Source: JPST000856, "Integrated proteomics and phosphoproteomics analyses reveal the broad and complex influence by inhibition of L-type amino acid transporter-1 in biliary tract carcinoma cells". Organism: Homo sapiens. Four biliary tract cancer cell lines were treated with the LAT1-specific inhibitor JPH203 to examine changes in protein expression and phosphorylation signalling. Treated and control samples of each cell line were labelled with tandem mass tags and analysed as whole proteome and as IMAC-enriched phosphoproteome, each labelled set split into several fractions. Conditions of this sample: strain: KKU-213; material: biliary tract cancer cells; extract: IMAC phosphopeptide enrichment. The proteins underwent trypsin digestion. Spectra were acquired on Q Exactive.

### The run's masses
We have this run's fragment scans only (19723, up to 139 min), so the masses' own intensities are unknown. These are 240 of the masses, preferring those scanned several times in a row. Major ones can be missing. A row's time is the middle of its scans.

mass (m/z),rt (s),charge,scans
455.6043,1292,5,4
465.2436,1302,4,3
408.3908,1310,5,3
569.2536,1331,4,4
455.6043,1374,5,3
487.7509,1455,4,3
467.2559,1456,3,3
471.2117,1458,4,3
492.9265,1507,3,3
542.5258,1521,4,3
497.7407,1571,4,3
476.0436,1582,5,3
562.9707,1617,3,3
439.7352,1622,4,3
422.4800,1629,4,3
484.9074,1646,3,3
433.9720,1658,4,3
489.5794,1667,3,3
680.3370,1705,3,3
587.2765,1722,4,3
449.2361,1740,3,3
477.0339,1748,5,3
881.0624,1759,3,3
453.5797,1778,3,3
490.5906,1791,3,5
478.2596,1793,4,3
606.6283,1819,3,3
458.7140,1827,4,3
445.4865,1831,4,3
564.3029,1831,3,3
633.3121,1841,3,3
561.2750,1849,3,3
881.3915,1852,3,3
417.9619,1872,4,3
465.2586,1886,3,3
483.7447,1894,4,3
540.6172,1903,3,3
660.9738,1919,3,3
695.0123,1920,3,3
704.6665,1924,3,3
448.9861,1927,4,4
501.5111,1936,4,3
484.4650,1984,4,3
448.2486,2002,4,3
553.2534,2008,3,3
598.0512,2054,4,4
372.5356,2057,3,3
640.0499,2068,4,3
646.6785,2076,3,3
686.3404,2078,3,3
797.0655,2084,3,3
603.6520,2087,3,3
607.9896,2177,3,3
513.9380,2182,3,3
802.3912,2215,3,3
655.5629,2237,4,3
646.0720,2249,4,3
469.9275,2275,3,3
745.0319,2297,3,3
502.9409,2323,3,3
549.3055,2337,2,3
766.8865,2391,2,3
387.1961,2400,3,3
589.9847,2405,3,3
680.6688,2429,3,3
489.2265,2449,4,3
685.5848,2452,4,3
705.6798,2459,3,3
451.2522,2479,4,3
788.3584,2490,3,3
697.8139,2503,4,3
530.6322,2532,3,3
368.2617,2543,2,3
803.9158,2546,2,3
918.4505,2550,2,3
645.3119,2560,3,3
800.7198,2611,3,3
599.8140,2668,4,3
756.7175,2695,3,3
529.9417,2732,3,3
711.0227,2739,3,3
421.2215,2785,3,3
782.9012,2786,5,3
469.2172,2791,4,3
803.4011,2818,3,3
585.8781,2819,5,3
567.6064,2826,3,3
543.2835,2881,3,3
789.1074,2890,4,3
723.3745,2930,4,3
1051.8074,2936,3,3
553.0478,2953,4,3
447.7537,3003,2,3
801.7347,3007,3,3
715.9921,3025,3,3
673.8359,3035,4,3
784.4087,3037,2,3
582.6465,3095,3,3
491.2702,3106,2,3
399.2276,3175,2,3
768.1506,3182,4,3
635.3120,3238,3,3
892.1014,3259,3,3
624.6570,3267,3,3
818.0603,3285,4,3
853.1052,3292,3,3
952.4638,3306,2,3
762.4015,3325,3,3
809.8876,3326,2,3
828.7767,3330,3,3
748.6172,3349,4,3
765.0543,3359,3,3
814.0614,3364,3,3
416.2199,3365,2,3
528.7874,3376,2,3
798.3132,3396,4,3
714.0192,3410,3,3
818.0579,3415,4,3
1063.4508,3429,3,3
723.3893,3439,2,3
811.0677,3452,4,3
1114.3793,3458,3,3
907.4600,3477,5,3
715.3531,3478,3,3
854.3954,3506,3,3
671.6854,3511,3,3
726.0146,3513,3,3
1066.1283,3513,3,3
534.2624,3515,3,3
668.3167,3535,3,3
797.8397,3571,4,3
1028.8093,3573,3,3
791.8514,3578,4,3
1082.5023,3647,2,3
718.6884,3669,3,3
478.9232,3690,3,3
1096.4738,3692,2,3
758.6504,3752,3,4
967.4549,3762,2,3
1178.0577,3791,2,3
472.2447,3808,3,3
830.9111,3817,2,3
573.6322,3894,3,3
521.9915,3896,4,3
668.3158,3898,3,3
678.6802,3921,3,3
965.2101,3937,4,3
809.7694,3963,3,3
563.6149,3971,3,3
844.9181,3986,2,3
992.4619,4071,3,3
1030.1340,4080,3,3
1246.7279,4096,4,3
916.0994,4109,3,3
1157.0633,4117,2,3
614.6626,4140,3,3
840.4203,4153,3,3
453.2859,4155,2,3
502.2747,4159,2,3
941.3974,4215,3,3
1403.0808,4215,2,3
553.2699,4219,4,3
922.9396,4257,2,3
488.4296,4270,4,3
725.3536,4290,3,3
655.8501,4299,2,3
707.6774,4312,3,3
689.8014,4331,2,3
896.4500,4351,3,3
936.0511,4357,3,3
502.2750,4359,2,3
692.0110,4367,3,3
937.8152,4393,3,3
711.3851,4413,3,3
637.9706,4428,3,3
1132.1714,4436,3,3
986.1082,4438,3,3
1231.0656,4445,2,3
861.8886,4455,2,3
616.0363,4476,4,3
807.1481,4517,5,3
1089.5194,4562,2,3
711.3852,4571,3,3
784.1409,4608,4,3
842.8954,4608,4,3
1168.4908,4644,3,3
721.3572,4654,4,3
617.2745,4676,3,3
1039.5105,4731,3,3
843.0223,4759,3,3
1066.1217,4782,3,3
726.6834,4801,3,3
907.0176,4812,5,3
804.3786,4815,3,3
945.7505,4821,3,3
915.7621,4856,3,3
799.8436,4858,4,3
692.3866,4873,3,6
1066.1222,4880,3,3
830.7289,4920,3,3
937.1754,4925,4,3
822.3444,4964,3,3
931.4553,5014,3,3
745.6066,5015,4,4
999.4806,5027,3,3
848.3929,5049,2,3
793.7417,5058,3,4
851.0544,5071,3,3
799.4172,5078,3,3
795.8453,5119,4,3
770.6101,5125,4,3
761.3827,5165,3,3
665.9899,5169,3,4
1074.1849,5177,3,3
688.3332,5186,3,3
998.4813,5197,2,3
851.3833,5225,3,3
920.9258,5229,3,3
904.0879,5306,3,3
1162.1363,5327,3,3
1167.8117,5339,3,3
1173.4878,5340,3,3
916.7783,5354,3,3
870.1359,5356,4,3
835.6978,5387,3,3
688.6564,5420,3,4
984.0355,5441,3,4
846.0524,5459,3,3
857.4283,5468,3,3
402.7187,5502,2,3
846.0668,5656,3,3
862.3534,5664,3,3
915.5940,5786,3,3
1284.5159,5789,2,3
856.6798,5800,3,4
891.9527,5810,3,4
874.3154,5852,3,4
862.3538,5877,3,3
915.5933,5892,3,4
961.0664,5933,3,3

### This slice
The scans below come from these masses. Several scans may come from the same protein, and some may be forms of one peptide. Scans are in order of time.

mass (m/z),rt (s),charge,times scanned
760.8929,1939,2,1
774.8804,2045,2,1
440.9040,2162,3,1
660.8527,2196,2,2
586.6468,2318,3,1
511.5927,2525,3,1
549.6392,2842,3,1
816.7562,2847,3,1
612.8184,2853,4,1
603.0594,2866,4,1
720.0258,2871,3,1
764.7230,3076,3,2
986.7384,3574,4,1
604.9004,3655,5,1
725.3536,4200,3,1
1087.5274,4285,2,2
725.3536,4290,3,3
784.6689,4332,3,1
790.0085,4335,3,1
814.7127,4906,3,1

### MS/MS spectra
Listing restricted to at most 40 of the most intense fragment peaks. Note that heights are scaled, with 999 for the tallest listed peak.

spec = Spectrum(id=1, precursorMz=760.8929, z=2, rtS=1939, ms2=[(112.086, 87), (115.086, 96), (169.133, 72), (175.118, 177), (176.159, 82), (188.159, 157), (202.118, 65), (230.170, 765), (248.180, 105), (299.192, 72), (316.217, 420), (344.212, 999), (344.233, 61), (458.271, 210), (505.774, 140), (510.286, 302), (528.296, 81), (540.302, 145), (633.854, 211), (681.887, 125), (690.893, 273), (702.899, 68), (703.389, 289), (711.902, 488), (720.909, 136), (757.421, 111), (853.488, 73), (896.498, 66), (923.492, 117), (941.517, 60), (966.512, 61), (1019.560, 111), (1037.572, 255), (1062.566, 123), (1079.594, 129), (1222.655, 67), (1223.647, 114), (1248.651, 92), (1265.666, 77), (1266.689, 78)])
Sequences that fit:
  [+229.1629]-NPS[+79.9663]PTTRPVSR (prob. 0.70)
  [+229.1629]-NPSPT[+79.9663]TRPVSR (prob. 0.10)
  [+229.1629]-NPSPTT[+79.9663]RPVSR (prob. 0.05)
  something unlisted (prob. 0.15)
The peaks do not settle the modification site.
Protein: Cip1-interacting zinc finger protein (CIZ1, Q9ULV3)
What each peak is under the best match: 175.12: y1 +R, 458.27: y4 +PVS, 344.21: b1 +[+229.1629]-N, 896.50: y8-NH3, 1079.59: y10-H3PO4, 540.30: y10-H3PO4²⁺, 510.29: b3-H3PO4, 316.22: a1, 711.90: p-H3PO4²⁺, 112.09: immonium R-NH3, 230.17: whole tag

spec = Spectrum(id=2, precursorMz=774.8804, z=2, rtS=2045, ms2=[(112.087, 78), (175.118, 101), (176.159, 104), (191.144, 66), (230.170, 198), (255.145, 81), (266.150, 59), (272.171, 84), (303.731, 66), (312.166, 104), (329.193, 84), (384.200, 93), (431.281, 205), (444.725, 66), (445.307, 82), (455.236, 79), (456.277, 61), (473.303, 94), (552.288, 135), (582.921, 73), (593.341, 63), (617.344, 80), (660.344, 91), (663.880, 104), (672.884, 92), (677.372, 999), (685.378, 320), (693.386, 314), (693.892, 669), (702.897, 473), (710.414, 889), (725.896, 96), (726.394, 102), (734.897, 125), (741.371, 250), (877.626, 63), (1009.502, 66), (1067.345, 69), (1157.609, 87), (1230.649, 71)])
Sequences that fit:
  [+229.1629]-SRGPT[+79.9663]PPAM[+15.9949]GPR (prob. 0.90)
Protein: MAP7 domain-containing protein 1 (MAP7D1, Q3KQU3)
What each peak is: 175.12: y1 +R, 272.17: y2 +P, 329.19: y3 +G, 741.37: y7, 473.30: b2 +[+229.1629]-SR, 255.15: y2-NH3, 312.17: y3-NH3, 677.37: y7-CH4SO, 456.28: b2-NH3, 710.41: b5-H3PO4, 445.31: a2, 725.90: p-H3PO4²⁺, 266.15: internal PPA, 112.09: immonium R-NH3, 230.17: whole tag, 726.39: p-H3PO4²⁺ M+1

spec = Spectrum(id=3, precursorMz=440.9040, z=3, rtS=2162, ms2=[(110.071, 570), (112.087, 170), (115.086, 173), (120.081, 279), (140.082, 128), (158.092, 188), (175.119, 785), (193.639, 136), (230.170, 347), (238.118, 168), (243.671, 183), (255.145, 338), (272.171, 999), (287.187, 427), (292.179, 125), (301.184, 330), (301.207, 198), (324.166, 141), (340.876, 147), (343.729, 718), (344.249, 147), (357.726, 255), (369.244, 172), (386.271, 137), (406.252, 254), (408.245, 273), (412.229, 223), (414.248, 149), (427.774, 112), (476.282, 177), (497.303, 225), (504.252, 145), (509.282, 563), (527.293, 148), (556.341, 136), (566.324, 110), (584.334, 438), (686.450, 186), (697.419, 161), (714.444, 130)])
Sequences that fit:
  [+229.1629]-RQSLPAS[+79.9663]PR (prob. 0.99)
Protein: MAP7 domain-containing protein 1 (MAP7D1, Q3KQU3)
What each peak is: 175.12: y1 +R, 272.17: y2 +P, 386.27: b1 +[+229.1629]-R, 193.64: b1²⁺, 301.18: b3²⁺ +QS, 714.44: b4 +L, 357.73: b4²⁺, 406.25: b5²⁺ +P, 158.09: y1-NH3, 255.15: y2-NH3, 412.23: y4-H3PO4, 509.28: y5-H3PO4, 497.30: b2-NH3, 584.33: b3-NH3, 292.18: b3-H2O²⁺, 697.42: b4-NH3, 476.28: b7-H3PO4²⁺, 686.45: a4, 408.25: p-H3PO4³⁺, 112.09: immonium R-NH3, 230.17: whole tag

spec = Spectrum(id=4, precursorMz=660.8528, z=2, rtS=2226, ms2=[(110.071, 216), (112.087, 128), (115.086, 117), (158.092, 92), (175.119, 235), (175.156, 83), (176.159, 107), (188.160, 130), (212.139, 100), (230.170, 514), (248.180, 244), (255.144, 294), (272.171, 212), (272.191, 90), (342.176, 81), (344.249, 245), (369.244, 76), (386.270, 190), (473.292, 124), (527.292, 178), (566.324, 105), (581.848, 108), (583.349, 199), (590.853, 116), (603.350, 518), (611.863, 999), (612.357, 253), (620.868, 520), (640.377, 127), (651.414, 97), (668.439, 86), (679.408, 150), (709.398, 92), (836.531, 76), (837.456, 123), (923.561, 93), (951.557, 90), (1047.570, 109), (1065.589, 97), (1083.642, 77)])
The same neutral mass as scan 3, in a different charge state. A modification may sit on another residue here, which would move the fragments between the two sites. Shared peaks include scan 3's b1, y1 and y2.
Sequences that fit:
  [+229.1629]-RQS[+79.9663]LPASPR (prob. 0.99)
Protein: MAP7 domain-containing protein 1 (MAP7D1, Q3KQU3)
What each peak is: 175.12: y1 +R, 272.17: y2 +P, 527.29: y5 +PAS, 640.38: y6 +L, 386.27: b1 +[+229.1629]-R, 158.09: y1-NH3, 255.14: y2-NH3, 342.18: y3-NH3, 709.40: y7-H3PO4, 837.46: y8-H3PO4, 583.35: b3-H3PO4, 951.56: b7-H3PO4, 611.86: p-H3PO4²⁺, 112.09: immonium R-NH3, 230.17: whole tag

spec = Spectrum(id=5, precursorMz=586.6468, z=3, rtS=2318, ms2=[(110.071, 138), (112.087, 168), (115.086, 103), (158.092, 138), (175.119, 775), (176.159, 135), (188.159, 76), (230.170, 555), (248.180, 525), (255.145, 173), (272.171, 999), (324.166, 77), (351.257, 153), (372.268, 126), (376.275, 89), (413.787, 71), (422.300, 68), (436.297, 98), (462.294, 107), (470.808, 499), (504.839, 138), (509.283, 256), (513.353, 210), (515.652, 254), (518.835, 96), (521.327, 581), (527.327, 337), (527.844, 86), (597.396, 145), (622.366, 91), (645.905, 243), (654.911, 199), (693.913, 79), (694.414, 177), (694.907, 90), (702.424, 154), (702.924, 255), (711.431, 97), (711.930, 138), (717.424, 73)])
Sequences that fit:
  [+229.1629]-K[+229.1629]RQS[+79.9663]LPAS[+79.9663]PR (prob. 0.99)
Protein: MAP7 domain-containing protein 1 (MAP7D1, Q3KQU3)
What each peak is: 175.12: y1 +R, 272.17: y2 +P, 372.27: b2²⁺ +[+229.1629]-K[+229.1629]R, 436.30: b3²⁺ +Q, 158.09: y1-NH3, 255.15: y2-NH3, 509.28: y5-H3PO4, 622.37: y6-H3PO4, 470.81: b4-H3PO4²⁺, 694.91: b8-H3PO4²⁺, 112.09: immonium R-NH3, 230.17: whole tag

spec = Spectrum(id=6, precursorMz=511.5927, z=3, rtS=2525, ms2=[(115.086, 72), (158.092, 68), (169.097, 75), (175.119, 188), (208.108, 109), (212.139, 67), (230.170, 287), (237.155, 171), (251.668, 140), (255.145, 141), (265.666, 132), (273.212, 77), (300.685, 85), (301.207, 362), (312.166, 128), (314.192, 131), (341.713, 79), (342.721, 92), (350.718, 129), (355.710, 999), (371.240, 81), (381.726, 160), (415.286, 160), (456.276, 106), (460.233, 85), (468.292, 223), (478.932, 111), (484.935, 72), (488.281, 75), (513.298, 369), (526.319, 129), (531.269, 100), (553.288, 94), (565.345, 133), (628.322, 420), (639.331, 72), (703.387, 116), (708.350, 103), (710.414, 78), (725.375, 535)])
Sequences that fit:
  [+229.1629]-SRGPT[+79.9663]PPAMGPR (prob. 0.99)
Protein: MAP7 domain-containing protein 1 (MAP7D1, Q3KQU3)
What each peak is: 175.12: y1 +R, 460.23: y4 +MGP, 531.27: y5 +A, 628.32: y6 +P, 725.38: y7 +P, 237.16: b2²⁺ +[+229.1629]-SR, 265.67: b3²⁺ +G, 314.19: b4²⁺ +P, 158.09: y1-NH3, 255.15: y2-NH3, 312.17: y3-NH3, 708.35: y7-NH3, 456.28: b2-NH3, 513.30: b3-NH3, 710.41: b5-H3PO4, 355.71: b5-H3PO4²⁺, 488.28: b8-H3PO4²⁺, 478.93: p-H3PO4³⁺, 169.10: internal PA, 230.17: whole tag

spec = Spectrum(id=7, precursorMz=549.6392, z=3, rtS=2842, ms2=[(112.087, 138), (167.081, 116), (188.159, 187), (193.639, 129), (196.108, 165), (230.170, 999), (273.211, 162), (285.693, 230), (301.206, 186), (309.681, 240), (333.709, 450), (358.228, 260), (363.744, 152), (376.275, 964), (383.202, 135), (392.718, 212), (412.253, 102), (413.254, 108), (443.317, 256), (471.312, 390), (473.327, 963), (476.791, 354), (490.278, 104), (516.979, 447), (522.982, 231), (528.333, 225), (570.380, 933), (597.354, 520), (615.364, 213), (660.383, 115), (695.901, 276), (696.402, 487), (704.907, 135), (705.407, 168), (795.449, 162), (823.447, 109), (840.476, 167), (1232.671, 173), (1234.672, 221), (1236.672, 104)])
Sequences that fit:
  [+229.1629]-AGLGS[+79.9663]PERPPK[+229.1629] (prob. 0.99)
Protein: Coiled-coil domain-containing protein 86 (CCDC86, Q9H6F5)
What each peak is: 376.28: y1 +K[+229.1629], 473.33: y2 +P, 570.38: y3 +P, 285.69: y3²⁺, 363.74: y4²⁺ +R, 476.79: y6²⁺ +PE, 301.21: b1 +[+229.1629]-A, 358.23: b2 +G, 471.31: b3 +L, 528.33: b4 +G, 597.35: b5-H3PO4, 823.45: b7-H3PO4, 490.28: b8-H3PO4²⁺, 273.21: a1, 443.32: a3, 516.98: p-H3PO4³⁺, 383.20: internal PER, 112.09: immonium R-NH3, 230.17: whole tag

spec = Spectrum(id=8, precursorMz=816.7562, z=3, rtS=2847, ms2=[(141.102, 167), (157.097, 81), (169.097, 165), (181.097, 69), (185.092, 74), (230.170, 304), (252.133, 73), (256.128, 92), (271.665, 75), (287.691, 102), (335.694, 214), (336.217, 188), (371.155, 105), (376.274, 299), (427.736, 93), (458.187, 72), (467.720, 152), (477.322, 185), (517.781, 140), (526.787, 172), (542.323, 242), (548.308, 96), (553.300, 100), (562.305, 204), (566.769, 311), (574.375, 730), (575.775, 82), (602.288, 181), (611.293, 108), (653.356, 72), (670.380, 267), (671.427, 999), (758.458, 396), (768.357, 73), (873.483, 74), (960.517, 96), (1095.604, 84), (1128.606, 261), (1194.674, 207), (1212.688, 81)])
Sequences that fit:
  [+229.1629]-RS[+79.9663]SQPSPTAVPASDSPPTK[+229.1629] (prob. 0.50)
  [+229.1629]-RSS[+79.9663]QPSPTAVPASDSPPTK[+229.1629] (prob. 0.50)
The peaks do not settle the modification site.
Protein: MAP7 domain-containing protein 1 (MAP7D1, Q3KQU3)
What each peak is under the best match: 376.27: y1 +K[+229.1629], 477.32: y2 +T, 574.38: y3 +P, 287.69: y3²⁺, 671.43: y4 +P, 336.22: y4²⁺, 758.46: y5 +S, 873.48: y6 +D, 960.52: y7 +S, 1128.61: y9 +PA, 768.36: b4, 575.78: b8²⁺, 611.29: b9²⁺ +A, 542.32: b3-H3PO4, 271.67: b3-H3PO4²⁺, 670.38: b4-H3PO4, 335.69: b4-H3PO4²⁺, 427.74: b6-H3PO4²⁺, 467.72: b6-H2O²⁺, 526.79: b8-H3PO4²⁺, 566.77: b8-H2O²⁺, 562.31: b9-H3PO4²⁺, 602.29: b9-H2O²⁺, 141.10: internal PA-CO, 157.10: internal PS-CO, 169.10: internal PA, 185.09: internal PS, 256.13: internal PAS, 371.16: internal PASD, 458.19: internal PASDS, 553.30: internal PSPTAV, 230.17: whole tag

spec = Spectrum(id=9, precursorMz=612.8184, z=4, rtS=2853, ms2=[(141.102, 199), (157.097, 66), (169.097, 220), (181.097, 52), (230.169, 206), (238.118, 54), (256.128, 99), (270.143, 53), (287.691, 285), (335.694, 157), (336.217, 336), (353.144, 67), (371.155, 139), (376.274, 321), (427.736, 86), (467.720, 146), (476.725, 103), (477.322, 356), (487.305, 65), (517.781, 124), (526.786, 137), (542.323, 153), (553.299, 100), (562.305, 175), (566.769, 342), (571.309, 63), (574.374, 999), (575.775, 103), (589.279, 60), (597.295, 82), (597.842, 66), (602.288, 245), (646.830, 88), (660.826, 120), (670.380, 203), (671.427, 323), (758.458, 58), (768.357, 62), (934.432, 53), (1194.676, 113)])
Sequences that fit:
  [+229.1629]-RS[+79.9663]SQPSPTAVPASDSPPTK[+229.1629] (prob. 0.50)
  [+229.1629]-RSS[+79.9663]QPSPTAVPASDSPPTK[+229.1629] (prob. 0.45)
The peaks do not settle the modification site.
Protein: MAP7 domain-containing protein 1 (MAP7D1, Q3KQU3)
What each peak is under the best match: 376.27: y1 +K[+229.1629], 477.32: y2 +T, 574.37: y3 +P, 287.69: y3²⁺, 671.43: y4 +P, 336.22: y4²⁺, 758.46: y5 +S, 768.36: b4, 476.73: b6²⁺ +PS, 575.78: b8²⁺ +PT, 660.83: b10²⁺ +AV, 542.32: b3-H3PO4, 670.38: b4-H3PO4, 335.69: b4-H3PO4²⁺, 934.43: b6-H2O, 427.74: b6-H3PO4²⁺, 467.72: b6-H2O²⁺, 526.79: b8-H3PO4²⁺, 566.77: b8-H2O²⁺, 562.31: b9-H3PO4²⁺, 602.29: b9-H2O²⁺, 141.10: internal PA-CO, 169.10: internal PA, 238.12: internal PAS-H2O, 256.13: internal PAS, 270.14: internal PTA, 371.16: internal PASD, 553.30: internal PSPTAV, 230.17: whole tag

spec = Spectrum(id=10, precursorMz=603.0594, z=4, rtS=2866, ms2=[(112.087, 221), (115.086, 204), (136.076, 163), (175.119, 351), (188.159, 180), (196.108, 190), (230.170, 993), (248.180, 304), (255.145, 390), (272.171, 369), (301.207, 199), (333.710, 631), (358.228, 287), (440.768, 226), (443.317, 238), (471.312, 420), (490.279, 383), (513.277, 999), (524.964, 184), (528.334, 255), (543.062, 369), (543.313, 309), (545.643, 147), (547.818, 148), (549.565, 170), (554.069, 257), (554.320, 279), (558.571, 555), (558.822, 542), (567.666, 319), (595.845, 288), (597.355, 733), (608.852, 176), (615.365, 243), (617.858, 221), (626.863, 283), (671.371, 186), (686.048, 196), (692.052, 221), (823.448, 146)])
Compared with scan 7, the neutral mass is about 762.31 Da heavier. Recurring here: scan 7's b1, b2, b3 and b4.
Sequences that fit:
  [+229.1629]-AGLGS[+79.9663]PERPPK[+229.1629]TS[+79.9663]PGSPR (prob. 0.85)
  [+229.1629]-AGLGS[+79.9663]PERPPK[+229.1629]T[+79.9663]SPGSPR (prob. 0.10)
The peaks do not settle the modification site.
Protein: Coiled-coil domain-containing protein 86 (CCDC86, Q9H6F5)
What each peak is under the best match: 175.12: y1 +R, 272.17: y2 +P, 513.28: y5 +PGS, 301.21: b1 +[+229.1629]-A, 358.23: b2 +G, 471.31: b3 +L, 528.33: b4 +G, 255.15: y2-NH3, 617.86: y10-H3PO4²⁺, 597.36: b5-H3PO4, 823.45: b7-H3PO4, 490.28: b8-H3PO4²⁺, 443.32: a3, 112.09: immonium R-NH3, 230.17: whole tag

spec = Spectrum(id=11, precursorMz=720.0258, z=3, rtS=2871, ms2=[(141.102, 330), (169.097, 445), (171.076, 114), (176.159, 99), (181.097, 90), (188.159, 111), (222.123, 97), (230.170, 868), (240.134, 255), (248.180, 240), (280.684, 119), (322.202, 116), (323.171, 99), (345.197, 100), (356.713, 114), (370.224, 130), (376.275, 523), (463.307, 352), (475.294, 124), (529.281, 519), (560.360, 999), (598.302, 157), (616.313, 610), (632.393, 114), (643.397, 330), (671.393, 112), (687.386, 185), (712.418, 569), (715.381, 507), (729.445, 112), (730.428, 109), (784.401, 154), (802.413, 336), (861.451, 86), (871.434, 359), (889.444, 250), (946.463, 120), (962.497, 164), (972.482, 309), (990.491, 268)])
Sequences that fit:
  [+229.1629]-PSDSVSSTPAATST[+79.9663]PSK[+229.1629] (prob. 0.90)
  [+229.1629]-PSDSVSSTPAATS[+79.9663]TPSK[+229.1629] (prob. 0.05)
The peaks do not settle the modification site.
Protein: Cip1-interacting zinc finger protein (CIZ1, Q9ULV3)
What each peak is under the best match: 376.28: y1 +K[+229.1629], 463.31: y2 +S, 560.36: y3 +P, 280.68: y3²⁺, 529.28: b3 +[+229.1629]-PSD, 616.31: b4 +S, 715.38: b5 +V, 802.41: b6 +S, 889.44: b7 +S, 990.49: b8 +T, 643.40: y4-H3PO4, 322.20: y4-H3PO4²⁺, 730.43: y5-H3PO4, 598.30: b4-H2O, 784.40: b6-H2O, 871.43: b7-H2O, 972.48: b8-H2O, 687.39: a5, 861.45: a7, 962.50: a8, 141.10: internal PA-CO, 169.10: internal PA, 240.13: internal PAA, 230.17: whole tag

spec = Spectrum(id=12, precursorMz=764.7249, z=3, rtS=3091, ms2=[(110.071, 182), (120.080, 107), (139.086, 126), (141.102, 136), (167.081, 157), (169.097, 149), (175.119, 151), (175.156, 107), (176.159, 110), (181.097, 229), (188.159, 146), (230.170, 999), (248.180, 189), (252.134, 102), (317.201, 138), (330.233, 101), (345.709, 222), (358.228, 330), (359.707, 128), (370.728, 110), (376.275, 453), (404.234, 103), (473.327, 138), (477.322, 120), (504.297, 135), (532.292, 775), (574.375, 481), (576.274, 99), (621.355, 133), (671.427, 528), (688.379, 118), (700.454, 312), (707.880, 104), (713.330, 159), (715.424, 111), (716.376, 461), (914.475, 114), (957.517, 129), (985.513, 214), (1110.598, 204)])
Sequences that fit:
  [+229.1629]-SSQPSPTAVPASDS[+79.9663]PPTK[+229.1629] (prob. 0.95)
Protein: MAP7 domain-containing protein 1 (MAP7D1, Q3KQU3)
What each peak is: 376.28: y1 +K[+229.1629], 477.32: y2 +T, 574.38: y3 +P, 671.43: y4 +P, 317.20: b1 +[+229.1629]-S, 404.23: b2 +S, 532.29: b3 +Q, 716.38: b5 +PS, 914.48: b7 +PT, 985.51: b8 +A, 370.73: y5-H3PO4²⁺, 1110.60: y9-H3PO4, 504.30: a3, 688.38: a5, 957.52: a8, 141.10: internal PA-CO, 169.10: internal PA, 230.17: whole tag

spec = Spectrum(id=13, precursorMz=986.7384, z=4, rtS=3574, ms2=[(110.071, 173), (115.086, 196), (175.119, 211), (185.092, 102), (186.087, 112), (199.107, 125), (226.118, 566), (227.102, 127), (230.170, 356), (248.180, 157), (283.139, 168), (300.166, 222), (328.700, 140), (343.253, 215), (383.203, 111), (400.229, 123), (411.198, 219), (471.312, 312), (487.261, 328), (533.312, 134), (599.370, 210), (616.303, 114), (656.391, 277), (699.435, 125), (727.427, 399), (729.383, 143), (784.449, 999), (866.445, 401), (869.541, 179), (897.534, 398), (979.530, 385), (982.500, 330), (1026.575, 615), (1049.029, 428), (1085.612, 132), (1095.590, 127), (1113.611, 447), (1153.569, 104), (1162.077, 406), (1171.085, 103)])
Sequences that fit:
  [+229.1629]-LQQGAGLESPQGQPEPGAAS[+79.9663]PQRQQDLHLESPQR (prob. 0.99)
Protein: Coiled-coil domain-containing protein 86 (CCDC86, Q9H6F5)
What each peak is: 175.12: y1 +R, 400.23: y3 +PQ, 487.26: y4 +S, 616.30: y5 +E, 729.38: y6 +L, 866.45: y7 +H, 979.53: y8 +L, 343.25: b1 +[+229.1629]-L, 471.31: b2 +Q, 599.37: b3 +Q, 656.39: b4 +G, 727.43: b5 +A, 784.45: b6 +G, 897.53: b7 +L, 1026.58: b8 +E, 1113.61: b9 +S, 383.20: y3-NH3, 1049.03: y19-H3PO4²⁺, 1162.08: y21-H3PO4²⁺, 1095.59: b9-H2O, 699.44: a5, 869.54: a7, 1085.61: a9, 185.09: internal SP, 186.09: internal QG, 199.11: internal PE-CO, 226.12: internal PQ, 227.10: internal PE, 283.14: internal PQG, 411.20: internal PQGQ, 110.07: immonium H, 230.17: whole tag

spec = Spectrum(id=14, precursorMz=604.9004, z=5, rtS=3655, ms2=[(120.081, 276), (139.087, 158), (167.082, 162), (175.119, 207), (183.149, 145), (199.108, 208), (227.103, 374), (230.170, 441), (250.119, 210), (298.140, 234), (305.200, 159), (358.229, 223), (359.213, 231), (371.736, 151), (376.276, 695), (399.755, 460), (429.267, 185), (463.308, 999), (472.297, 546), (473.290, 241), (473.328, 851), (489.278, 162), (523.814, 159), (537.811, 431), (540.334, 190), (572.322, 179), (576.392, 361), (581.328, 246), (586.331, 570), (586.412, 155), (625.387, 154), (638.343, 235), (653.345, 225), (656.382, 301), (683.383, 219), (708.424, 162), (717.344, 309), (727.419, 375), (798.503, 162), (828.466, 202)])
Sequences that fit:
  [+229.1629]-RALVEFESNPEETREPGS[+79.9663]PPSVQR (prob. 0.75)
  [+229.1629]-RALVEFES[+79.9663]NPEETREPGSPPSVQR (prob. 0.05)
  [+229.1629]-RALVEFESNPEET[+79.9663]REPGSPPSVQR (prob. 0.05)
The peaks do not settle the modification site.
Protein: Coiled-coil domain-containing protein 86 (CCDC86, Q9H6F5)
What each peak is under the best match: 175.12: y1 +R, 489.28: y4 +SVQ, 586.33: y5 +P, 683.38: y6 +P, 798.50: b5, 399.76: b5²⁺, 473.29: b6²⁺ +F, 537.81: b7²⁺ +E, 581.33: b8²⁺ +S, 638.34: b9²⁺ +N, 572.32: b8-H2O²⁺, 120.08: immonium F, 230.17: whole tag

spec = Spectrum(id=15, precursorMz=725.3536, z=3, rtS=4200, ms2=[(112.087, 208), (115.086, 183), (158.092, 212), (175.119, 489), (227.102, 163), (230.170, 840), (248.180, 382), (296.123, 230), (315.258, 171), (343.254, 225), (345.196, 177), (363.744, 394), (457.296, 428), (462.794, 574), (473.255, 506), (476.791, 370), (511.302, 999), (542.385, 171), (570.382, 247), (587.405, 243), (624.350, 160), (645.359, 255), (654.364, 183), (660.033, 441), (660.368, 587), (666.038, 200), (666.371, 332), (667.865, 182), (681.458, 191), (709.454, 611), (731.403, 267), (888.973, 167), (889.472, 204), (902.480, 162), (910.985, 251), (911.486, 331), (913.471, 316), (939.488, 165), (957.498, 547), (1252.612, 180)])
Sequences that fit:
  [+229.1629]-LGGLRPES[+79.9663]PESLTS[+79.9663]VSR (prob. 0.45)
  [+229.1629]-LGGLRPES[+79.9663]PESLTSVS[+79.9663]R (prob. 0.30)
  [+229.1629]-LGGLRPES[+79.9663]PESLT[+79.9663]SVSR (prob. 0.20)
The peaks do not settle the modification site.
Protein: Coiled-coil domain-containing protein 86 (CCDC86, Q9H6F5)
What each peak is under the best match: 175.12: y1 +R, 343.25: b1 +[+229.1629]-L, 457.30: b3 +GG, 570.38: b4 +L, 363.74: b5²⁺ +R, 476.79: b7²⁺ +PE, 158.09: y1-NH3, 731.40: y7-H3PO4, 957.50: y9-H3PO4, 709.45: b5-NH3, 511.30: b8-H3PO4²⁺, 624.35: b10-H3PO4²⁺, 667.87: b11-H3PO4²⁺, 315.26: a1, 542.39: a4, 227.10: internal PE, 112.09: immonium R-NH3, 230.17: whole tag

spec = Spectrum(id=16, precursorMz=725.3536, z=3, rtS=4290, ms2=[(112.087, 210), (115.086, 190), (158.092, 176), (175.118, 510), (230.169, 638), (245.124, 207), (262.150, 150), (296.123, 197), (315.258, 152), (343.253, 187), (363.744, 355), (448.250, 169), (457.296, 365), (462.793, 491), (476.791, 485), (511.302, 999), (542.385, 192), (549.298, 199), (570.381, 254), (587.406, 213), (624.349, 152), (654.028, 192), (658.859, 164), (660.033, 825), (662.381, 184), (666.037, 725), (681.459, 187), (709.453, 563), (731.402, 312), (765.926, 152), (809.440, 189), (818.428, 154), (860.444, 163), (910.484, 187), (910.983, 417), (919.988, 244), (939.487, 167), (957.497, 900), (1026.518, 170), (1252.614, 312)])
Sequences that fit:
  [+229.1629]-LGGLRPES[+79.9663]PES[+79.9663]LTSVSR (prob. 0.99)
Protein: Coiled-coil domain-containing protein 86 (CCDC86, Q9H6F5)
What each peak is: 175.12: y1 +R, 262.15: y2 +S, 448.25: y4 +SV, 549.30: y5 +T, 662.38: y6 +L, 343.25: b1 +[+229.1629]-L, 457.30: b3 +GG, 570.38: b4 +L, 363.74: b5²⁺ +R, 476.79: b7²⁺ +PE, 158.09: y1-NH3, 245.12: y2-NH3, 731.40: y7-H3PO4, 860.44: y8-H3PO4, 957.50: y9-H3PO4, 709.45: b5-NH3, 511.30: b8-H3PO4²⁺, 624.35: b10-H3PO4²⁺, 315.26: a1, 542.39: a4, 112.09: immonium R-NH3, 230.17: whole tag

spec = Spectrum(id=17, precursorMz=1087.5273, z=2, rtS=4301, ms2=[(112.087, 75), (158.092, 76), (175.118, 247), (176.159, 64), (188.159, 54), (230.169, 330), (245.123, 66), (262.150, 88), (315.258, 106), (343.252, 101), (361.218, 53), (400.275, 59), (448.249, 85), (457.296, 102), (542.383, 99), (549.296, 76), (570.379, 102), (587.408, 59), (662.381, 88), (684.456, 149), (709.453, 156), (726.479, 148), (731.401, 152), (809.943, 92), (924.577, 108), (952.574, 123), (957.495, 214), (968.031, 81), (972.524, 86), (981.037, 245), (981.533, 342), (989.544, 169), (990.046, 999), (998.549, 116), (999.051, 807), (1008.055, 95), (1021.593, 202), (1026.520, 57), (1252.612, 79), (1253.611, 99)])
Same neutral mass as scan 16, at another charge and at about the same time. Shared peaks include that scan's b1, b3, b4, y1, y2, y4, y5 and y6.
Sequences that fit:
  [+229.1629]-LGGLRPES[+79.9663]PES[+79.9663]LTSVSR (prob. 0.98)
Protein: Coiled-coil domain-containing protein 86 (CCDC86, Q9H6F5)
What each peak is: 175.12: y1 +R, 262.15: y2 +S, 361.22: y3 +V, 448.25: y4 +S, 549.30: y5 +T, 662.38: y6 +L, 343.25: b1 +[+229.1629]-L, 400.28: b2 +G, 457.30: b3 +G, 570.38: b4 +L, 726.48: b5 +R, 952.57: b7 +PE, 158.09: y1-NH3, 245.12: y2-NH3, 731.40: y7-H3PO4, 957.50: y9-H3PO4, 709.45: b5-NH3, 1021.59: b8-H3PO4, 315.26: a1, 542.38: a4, 924.58: a7, 112.09: immonium R-NH3, 230.17: whole tag

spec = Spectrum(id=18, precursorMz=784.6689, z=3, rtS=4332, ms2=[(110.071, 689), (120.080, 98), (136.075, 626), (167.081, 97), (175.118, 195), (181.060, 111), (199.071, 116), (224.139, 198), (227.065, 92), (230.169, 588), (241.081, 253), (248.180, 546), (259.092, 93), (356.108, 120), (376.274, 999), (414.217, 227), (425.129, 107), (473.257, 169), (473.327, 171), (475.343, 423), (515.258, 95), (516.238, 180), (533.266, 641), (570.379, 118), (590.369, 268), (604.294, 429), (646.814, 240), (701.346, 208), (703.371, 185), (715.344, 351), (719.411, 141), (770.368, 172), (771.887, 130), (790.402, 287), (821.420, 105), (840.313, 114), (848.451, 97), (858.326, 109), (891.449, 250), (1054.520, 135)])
Sequences that fit:
  [+229.1629]-SSS[+79.9663]MSS[+79.9663]LTGAYTSGIPSSSR (prob. 0.20)
  [+229.1629]-SSS[+79.9663]MS[+79.9663]SLTGAYTSGIPSSSR (prob. 0.15)
  [+229.1629]-SS[+79.9663]SMSS[+79.9663]LTGAYTSGIPSSSR (prob. 0.10)
  [+229.1629]-SS[+79.9663]SMS[+79.9663]SLTGAYTSGIPSSSR (prob. 0.10)
  something unlisted (prob. 0.45)
The peaks do not settle the modification site.
Protein: Nuclear envelope pore membrane protein POM 121C (POM121C, A8CG34), if the peptide is right
What each peak is under the best match: 175.12: y1 +R, 533.27: y5, 703.37: y7 +GI, 790.40: y8 +S, 891.45: y9 +T, 1054.52: y10 +Y, 515.26: y5-H2O, 516.24: y5-NH3, 473.26: b3-H3PO4, 604.29: b4-H3PO4, 858.33: b6-H3PO4, 136.08: immonium Y, 230.17: whole tag

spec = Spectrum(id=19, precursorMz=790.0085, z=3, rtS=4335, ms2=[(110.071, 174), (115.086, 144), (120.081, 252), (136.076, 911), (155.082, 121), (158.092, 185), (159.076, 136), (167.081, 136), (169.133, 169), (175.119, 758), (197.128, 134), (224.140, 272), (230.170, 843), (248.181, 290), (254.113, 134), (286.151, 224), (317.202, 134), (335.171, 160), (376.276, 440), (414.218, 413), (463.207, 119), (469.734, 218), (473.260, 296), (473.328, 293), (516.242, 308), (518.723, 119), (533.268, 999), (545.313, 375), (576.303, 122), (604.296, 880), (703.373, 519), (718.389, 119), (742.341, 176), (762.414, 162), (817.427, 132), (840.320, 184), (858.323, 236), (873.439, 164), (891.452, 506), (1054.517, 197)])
Sequences that fit:
  [+229.1629]-SSS[+79.9663]M[+15.9949]S[+79.9663]SLTGAYTSGIPSSSR (prob. 0.15)
  [+229.1629]-SSS[+79.9663]M[+15.9949]SS[+79.9663]LTGAYTSGIPSSSR (prob. 0.15)
  [+229.1629]-SS[+79.9663]SM[+15.9949]S[+79.9663]SLTGAYTSGIPSSSR (prob. 0.10)
  [+229.1629]-SS[+79.9663]SM[+15.9949]SS[+79.9663]LTGAYTSGIPSSSR (prob. 0.10)
  something unlisted (prob. 0.50)
The peaks do not settle the modification site.
Protein: Nuclear envelope pore membrane protein POM 121C (POM121C, A8CG34), if the peptide is right
What each peak is under the best match: 175.12: y1 +R, 533.27: y5, 703.37: y7 +GI, 891.45: y9 +TS, 1054.52: y10 +Y, 317.20: b1 +[+229.1629]-S, 158.09: y1-NH3, 516.24: y5-NH3, 873.44: y9-H2O, 473.26: b3-H3PO4, 159.08: internal TG, 136.08: immonium Y, 230.17: whole tag

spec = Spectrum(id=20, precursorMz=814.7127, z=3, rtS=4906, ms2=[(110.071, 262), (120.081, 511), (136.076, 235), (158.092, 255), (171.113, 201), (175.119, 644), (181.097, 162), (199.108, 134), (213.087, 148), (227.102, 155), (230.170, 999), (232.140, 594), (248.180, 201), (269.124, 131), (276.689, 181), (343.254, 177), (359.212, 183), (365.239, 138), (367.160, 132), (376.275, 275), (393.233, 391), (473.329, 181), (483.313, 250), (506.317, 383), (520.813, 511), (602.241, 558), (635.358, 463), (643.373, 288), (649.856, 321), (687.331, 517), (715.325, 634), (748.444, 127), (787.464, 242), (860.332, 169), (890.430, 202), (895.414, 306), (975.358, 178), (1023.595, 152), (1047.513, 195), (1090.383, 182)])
Sequences that fit:
  [+229.1629]-EY[+79.9663]IPTVFDNYSAQSAVDGR as its M+1 isotope (prob. 0.80)
  something unlisted (prob. 0.20)
Protein: Rho-related GTP-binding protein RhoG (RHOG, P84095), if the peptide is right
What each peak is: 175.12: y1 +R, 232.14: y2 +G, 890.43: y9, 359.21: b1 +[+229.1629]-E, 602.24: b2 +Y[+79.9663], 715.33: b3 +I, 158.09: y1-NH3, 895.41: b5-H2O, 687.33: a3, 120.08: immonium F, 136.08: immonium Y, 230.17: whole tag

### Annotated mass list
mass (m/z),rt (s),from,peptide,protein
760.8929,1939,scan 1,[+229.1629]-NPS[+79.9663]PTTRPVSR (site uncertain),CIZ1
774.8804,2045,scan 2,[+229.1629]-SRGPT[+79.9663]PPAM[+15.9949]GPR,MAP7D1
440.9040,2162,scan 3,[+229.1629]-RQSLPAS[+79.9663]PR,MAP7D1
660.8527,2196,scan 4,[+229.1629]-RQS[+79.9663]LPASPR,MAP7D1
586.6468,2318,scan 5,[+229.1629]-K[+229.1629]RQS[+79.9663]LPAS[+79.9663]PR,MAP7D1
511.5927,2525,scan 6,[+229.1629]-SRGPT[+79.9663]PPAMGPR,MAP7D1
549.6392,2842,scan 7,[+229.1629]-AGLGS[+79.9663]PERPPK[+229.1629],CCDC86
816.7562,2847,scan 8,[+229.1629]-RS[+79.9663]SQPSPTAVPASDSPPTK[+229.1629] (site uncertain),MAP7D1
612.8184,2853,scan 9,[+229.1629]-RS[+79.9663]SQPSPTAVPASDSPPTK[+229.1629] (site uncertain),MAP7D1
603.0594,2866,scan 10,[+229.1629]-AGLGS[+79.9663]PERPPK[+229.1629]TS[+79.9663]PGSPR (site uncertain),CCDC86
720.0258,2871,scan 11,[+229.1629]-PSDSVSSTPAATST[+79.9663]PSK[+229.1629] (site uncertain),CIZ1
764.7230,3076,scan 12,[+229.1629]-SSQPSPTAVPASDS[+79.9663]PPTK[+229.1629],MAP7D1
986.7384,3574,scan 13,[+229.1629]-LQQGAGLESPQGQPEPGAAS[+79.9663]PQRQQDLHLESPQR,CCDC86
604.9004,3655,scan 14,[+229.1629]-RALVEFESNPEETREPGS[+79.9663]PPSVQR (site uncertain),CCDC86
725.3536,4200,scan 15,[+229.1629]-LGGLRPES[+79.9663]PESLTS[+79.9663]VSR (site uncertain),CCDC86
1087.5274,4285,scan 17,[+229.1629]-LGGLRPES[+79.9663]PES[+79.9663]LTSVSR,CCDC86
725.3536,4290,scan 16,[+229.1629]-LGGLRPES[+79.9663]PES[+79.9663]LTSVSR,CCDC86
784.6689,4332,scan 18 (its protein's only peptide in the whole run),[+229.1629]-SSS[+79.9663]MSS[+79.9663]LTGAYTSGIPSSSR (only a guess),"POM121C, if the peptide is right (rests on one peptide)"
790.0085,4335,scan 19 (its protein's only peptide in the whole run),[+229.1629]-SSS[+79.9663]M[+15.9949]S[+79.9663]SLTGAYTSGIPSSSR (only a guess),"POM121C, if the peptide is right (rests on one peptide)"
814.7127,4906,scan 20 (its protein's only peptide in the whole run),[+229.1629]-EY[+79.9663]IPTVFDNYSAQSAVDGR as its M+1 isotope (uncertain),"RHOG, if the peptide is right (rests on one peptide)"

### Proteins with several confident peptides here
- Scans 1 and 11: 2 peptides of Cip1-interacting zinc finger protein (CIZ1, Q9ULV3). These scans cover residues 572-588 and 836-846 of its 898 residues.
- Scans 2, 3, 4, 5, 6, 8, 9 and 12: 5 peptides of MAP7 domain-containing protein 1 (MAP7D1, Q3KQU3). These scans cover residues 93-104, 111-129 and 439-448 of its 841 residues.
- Scans 7, 10, 13, 14, 15, 16 and 17: 5 peptides of Coiled-coil domain-containing protein 86 (CCDC86, Q9H6F5). These scans cover residues 11-27 and 30-105 of its 360 residues.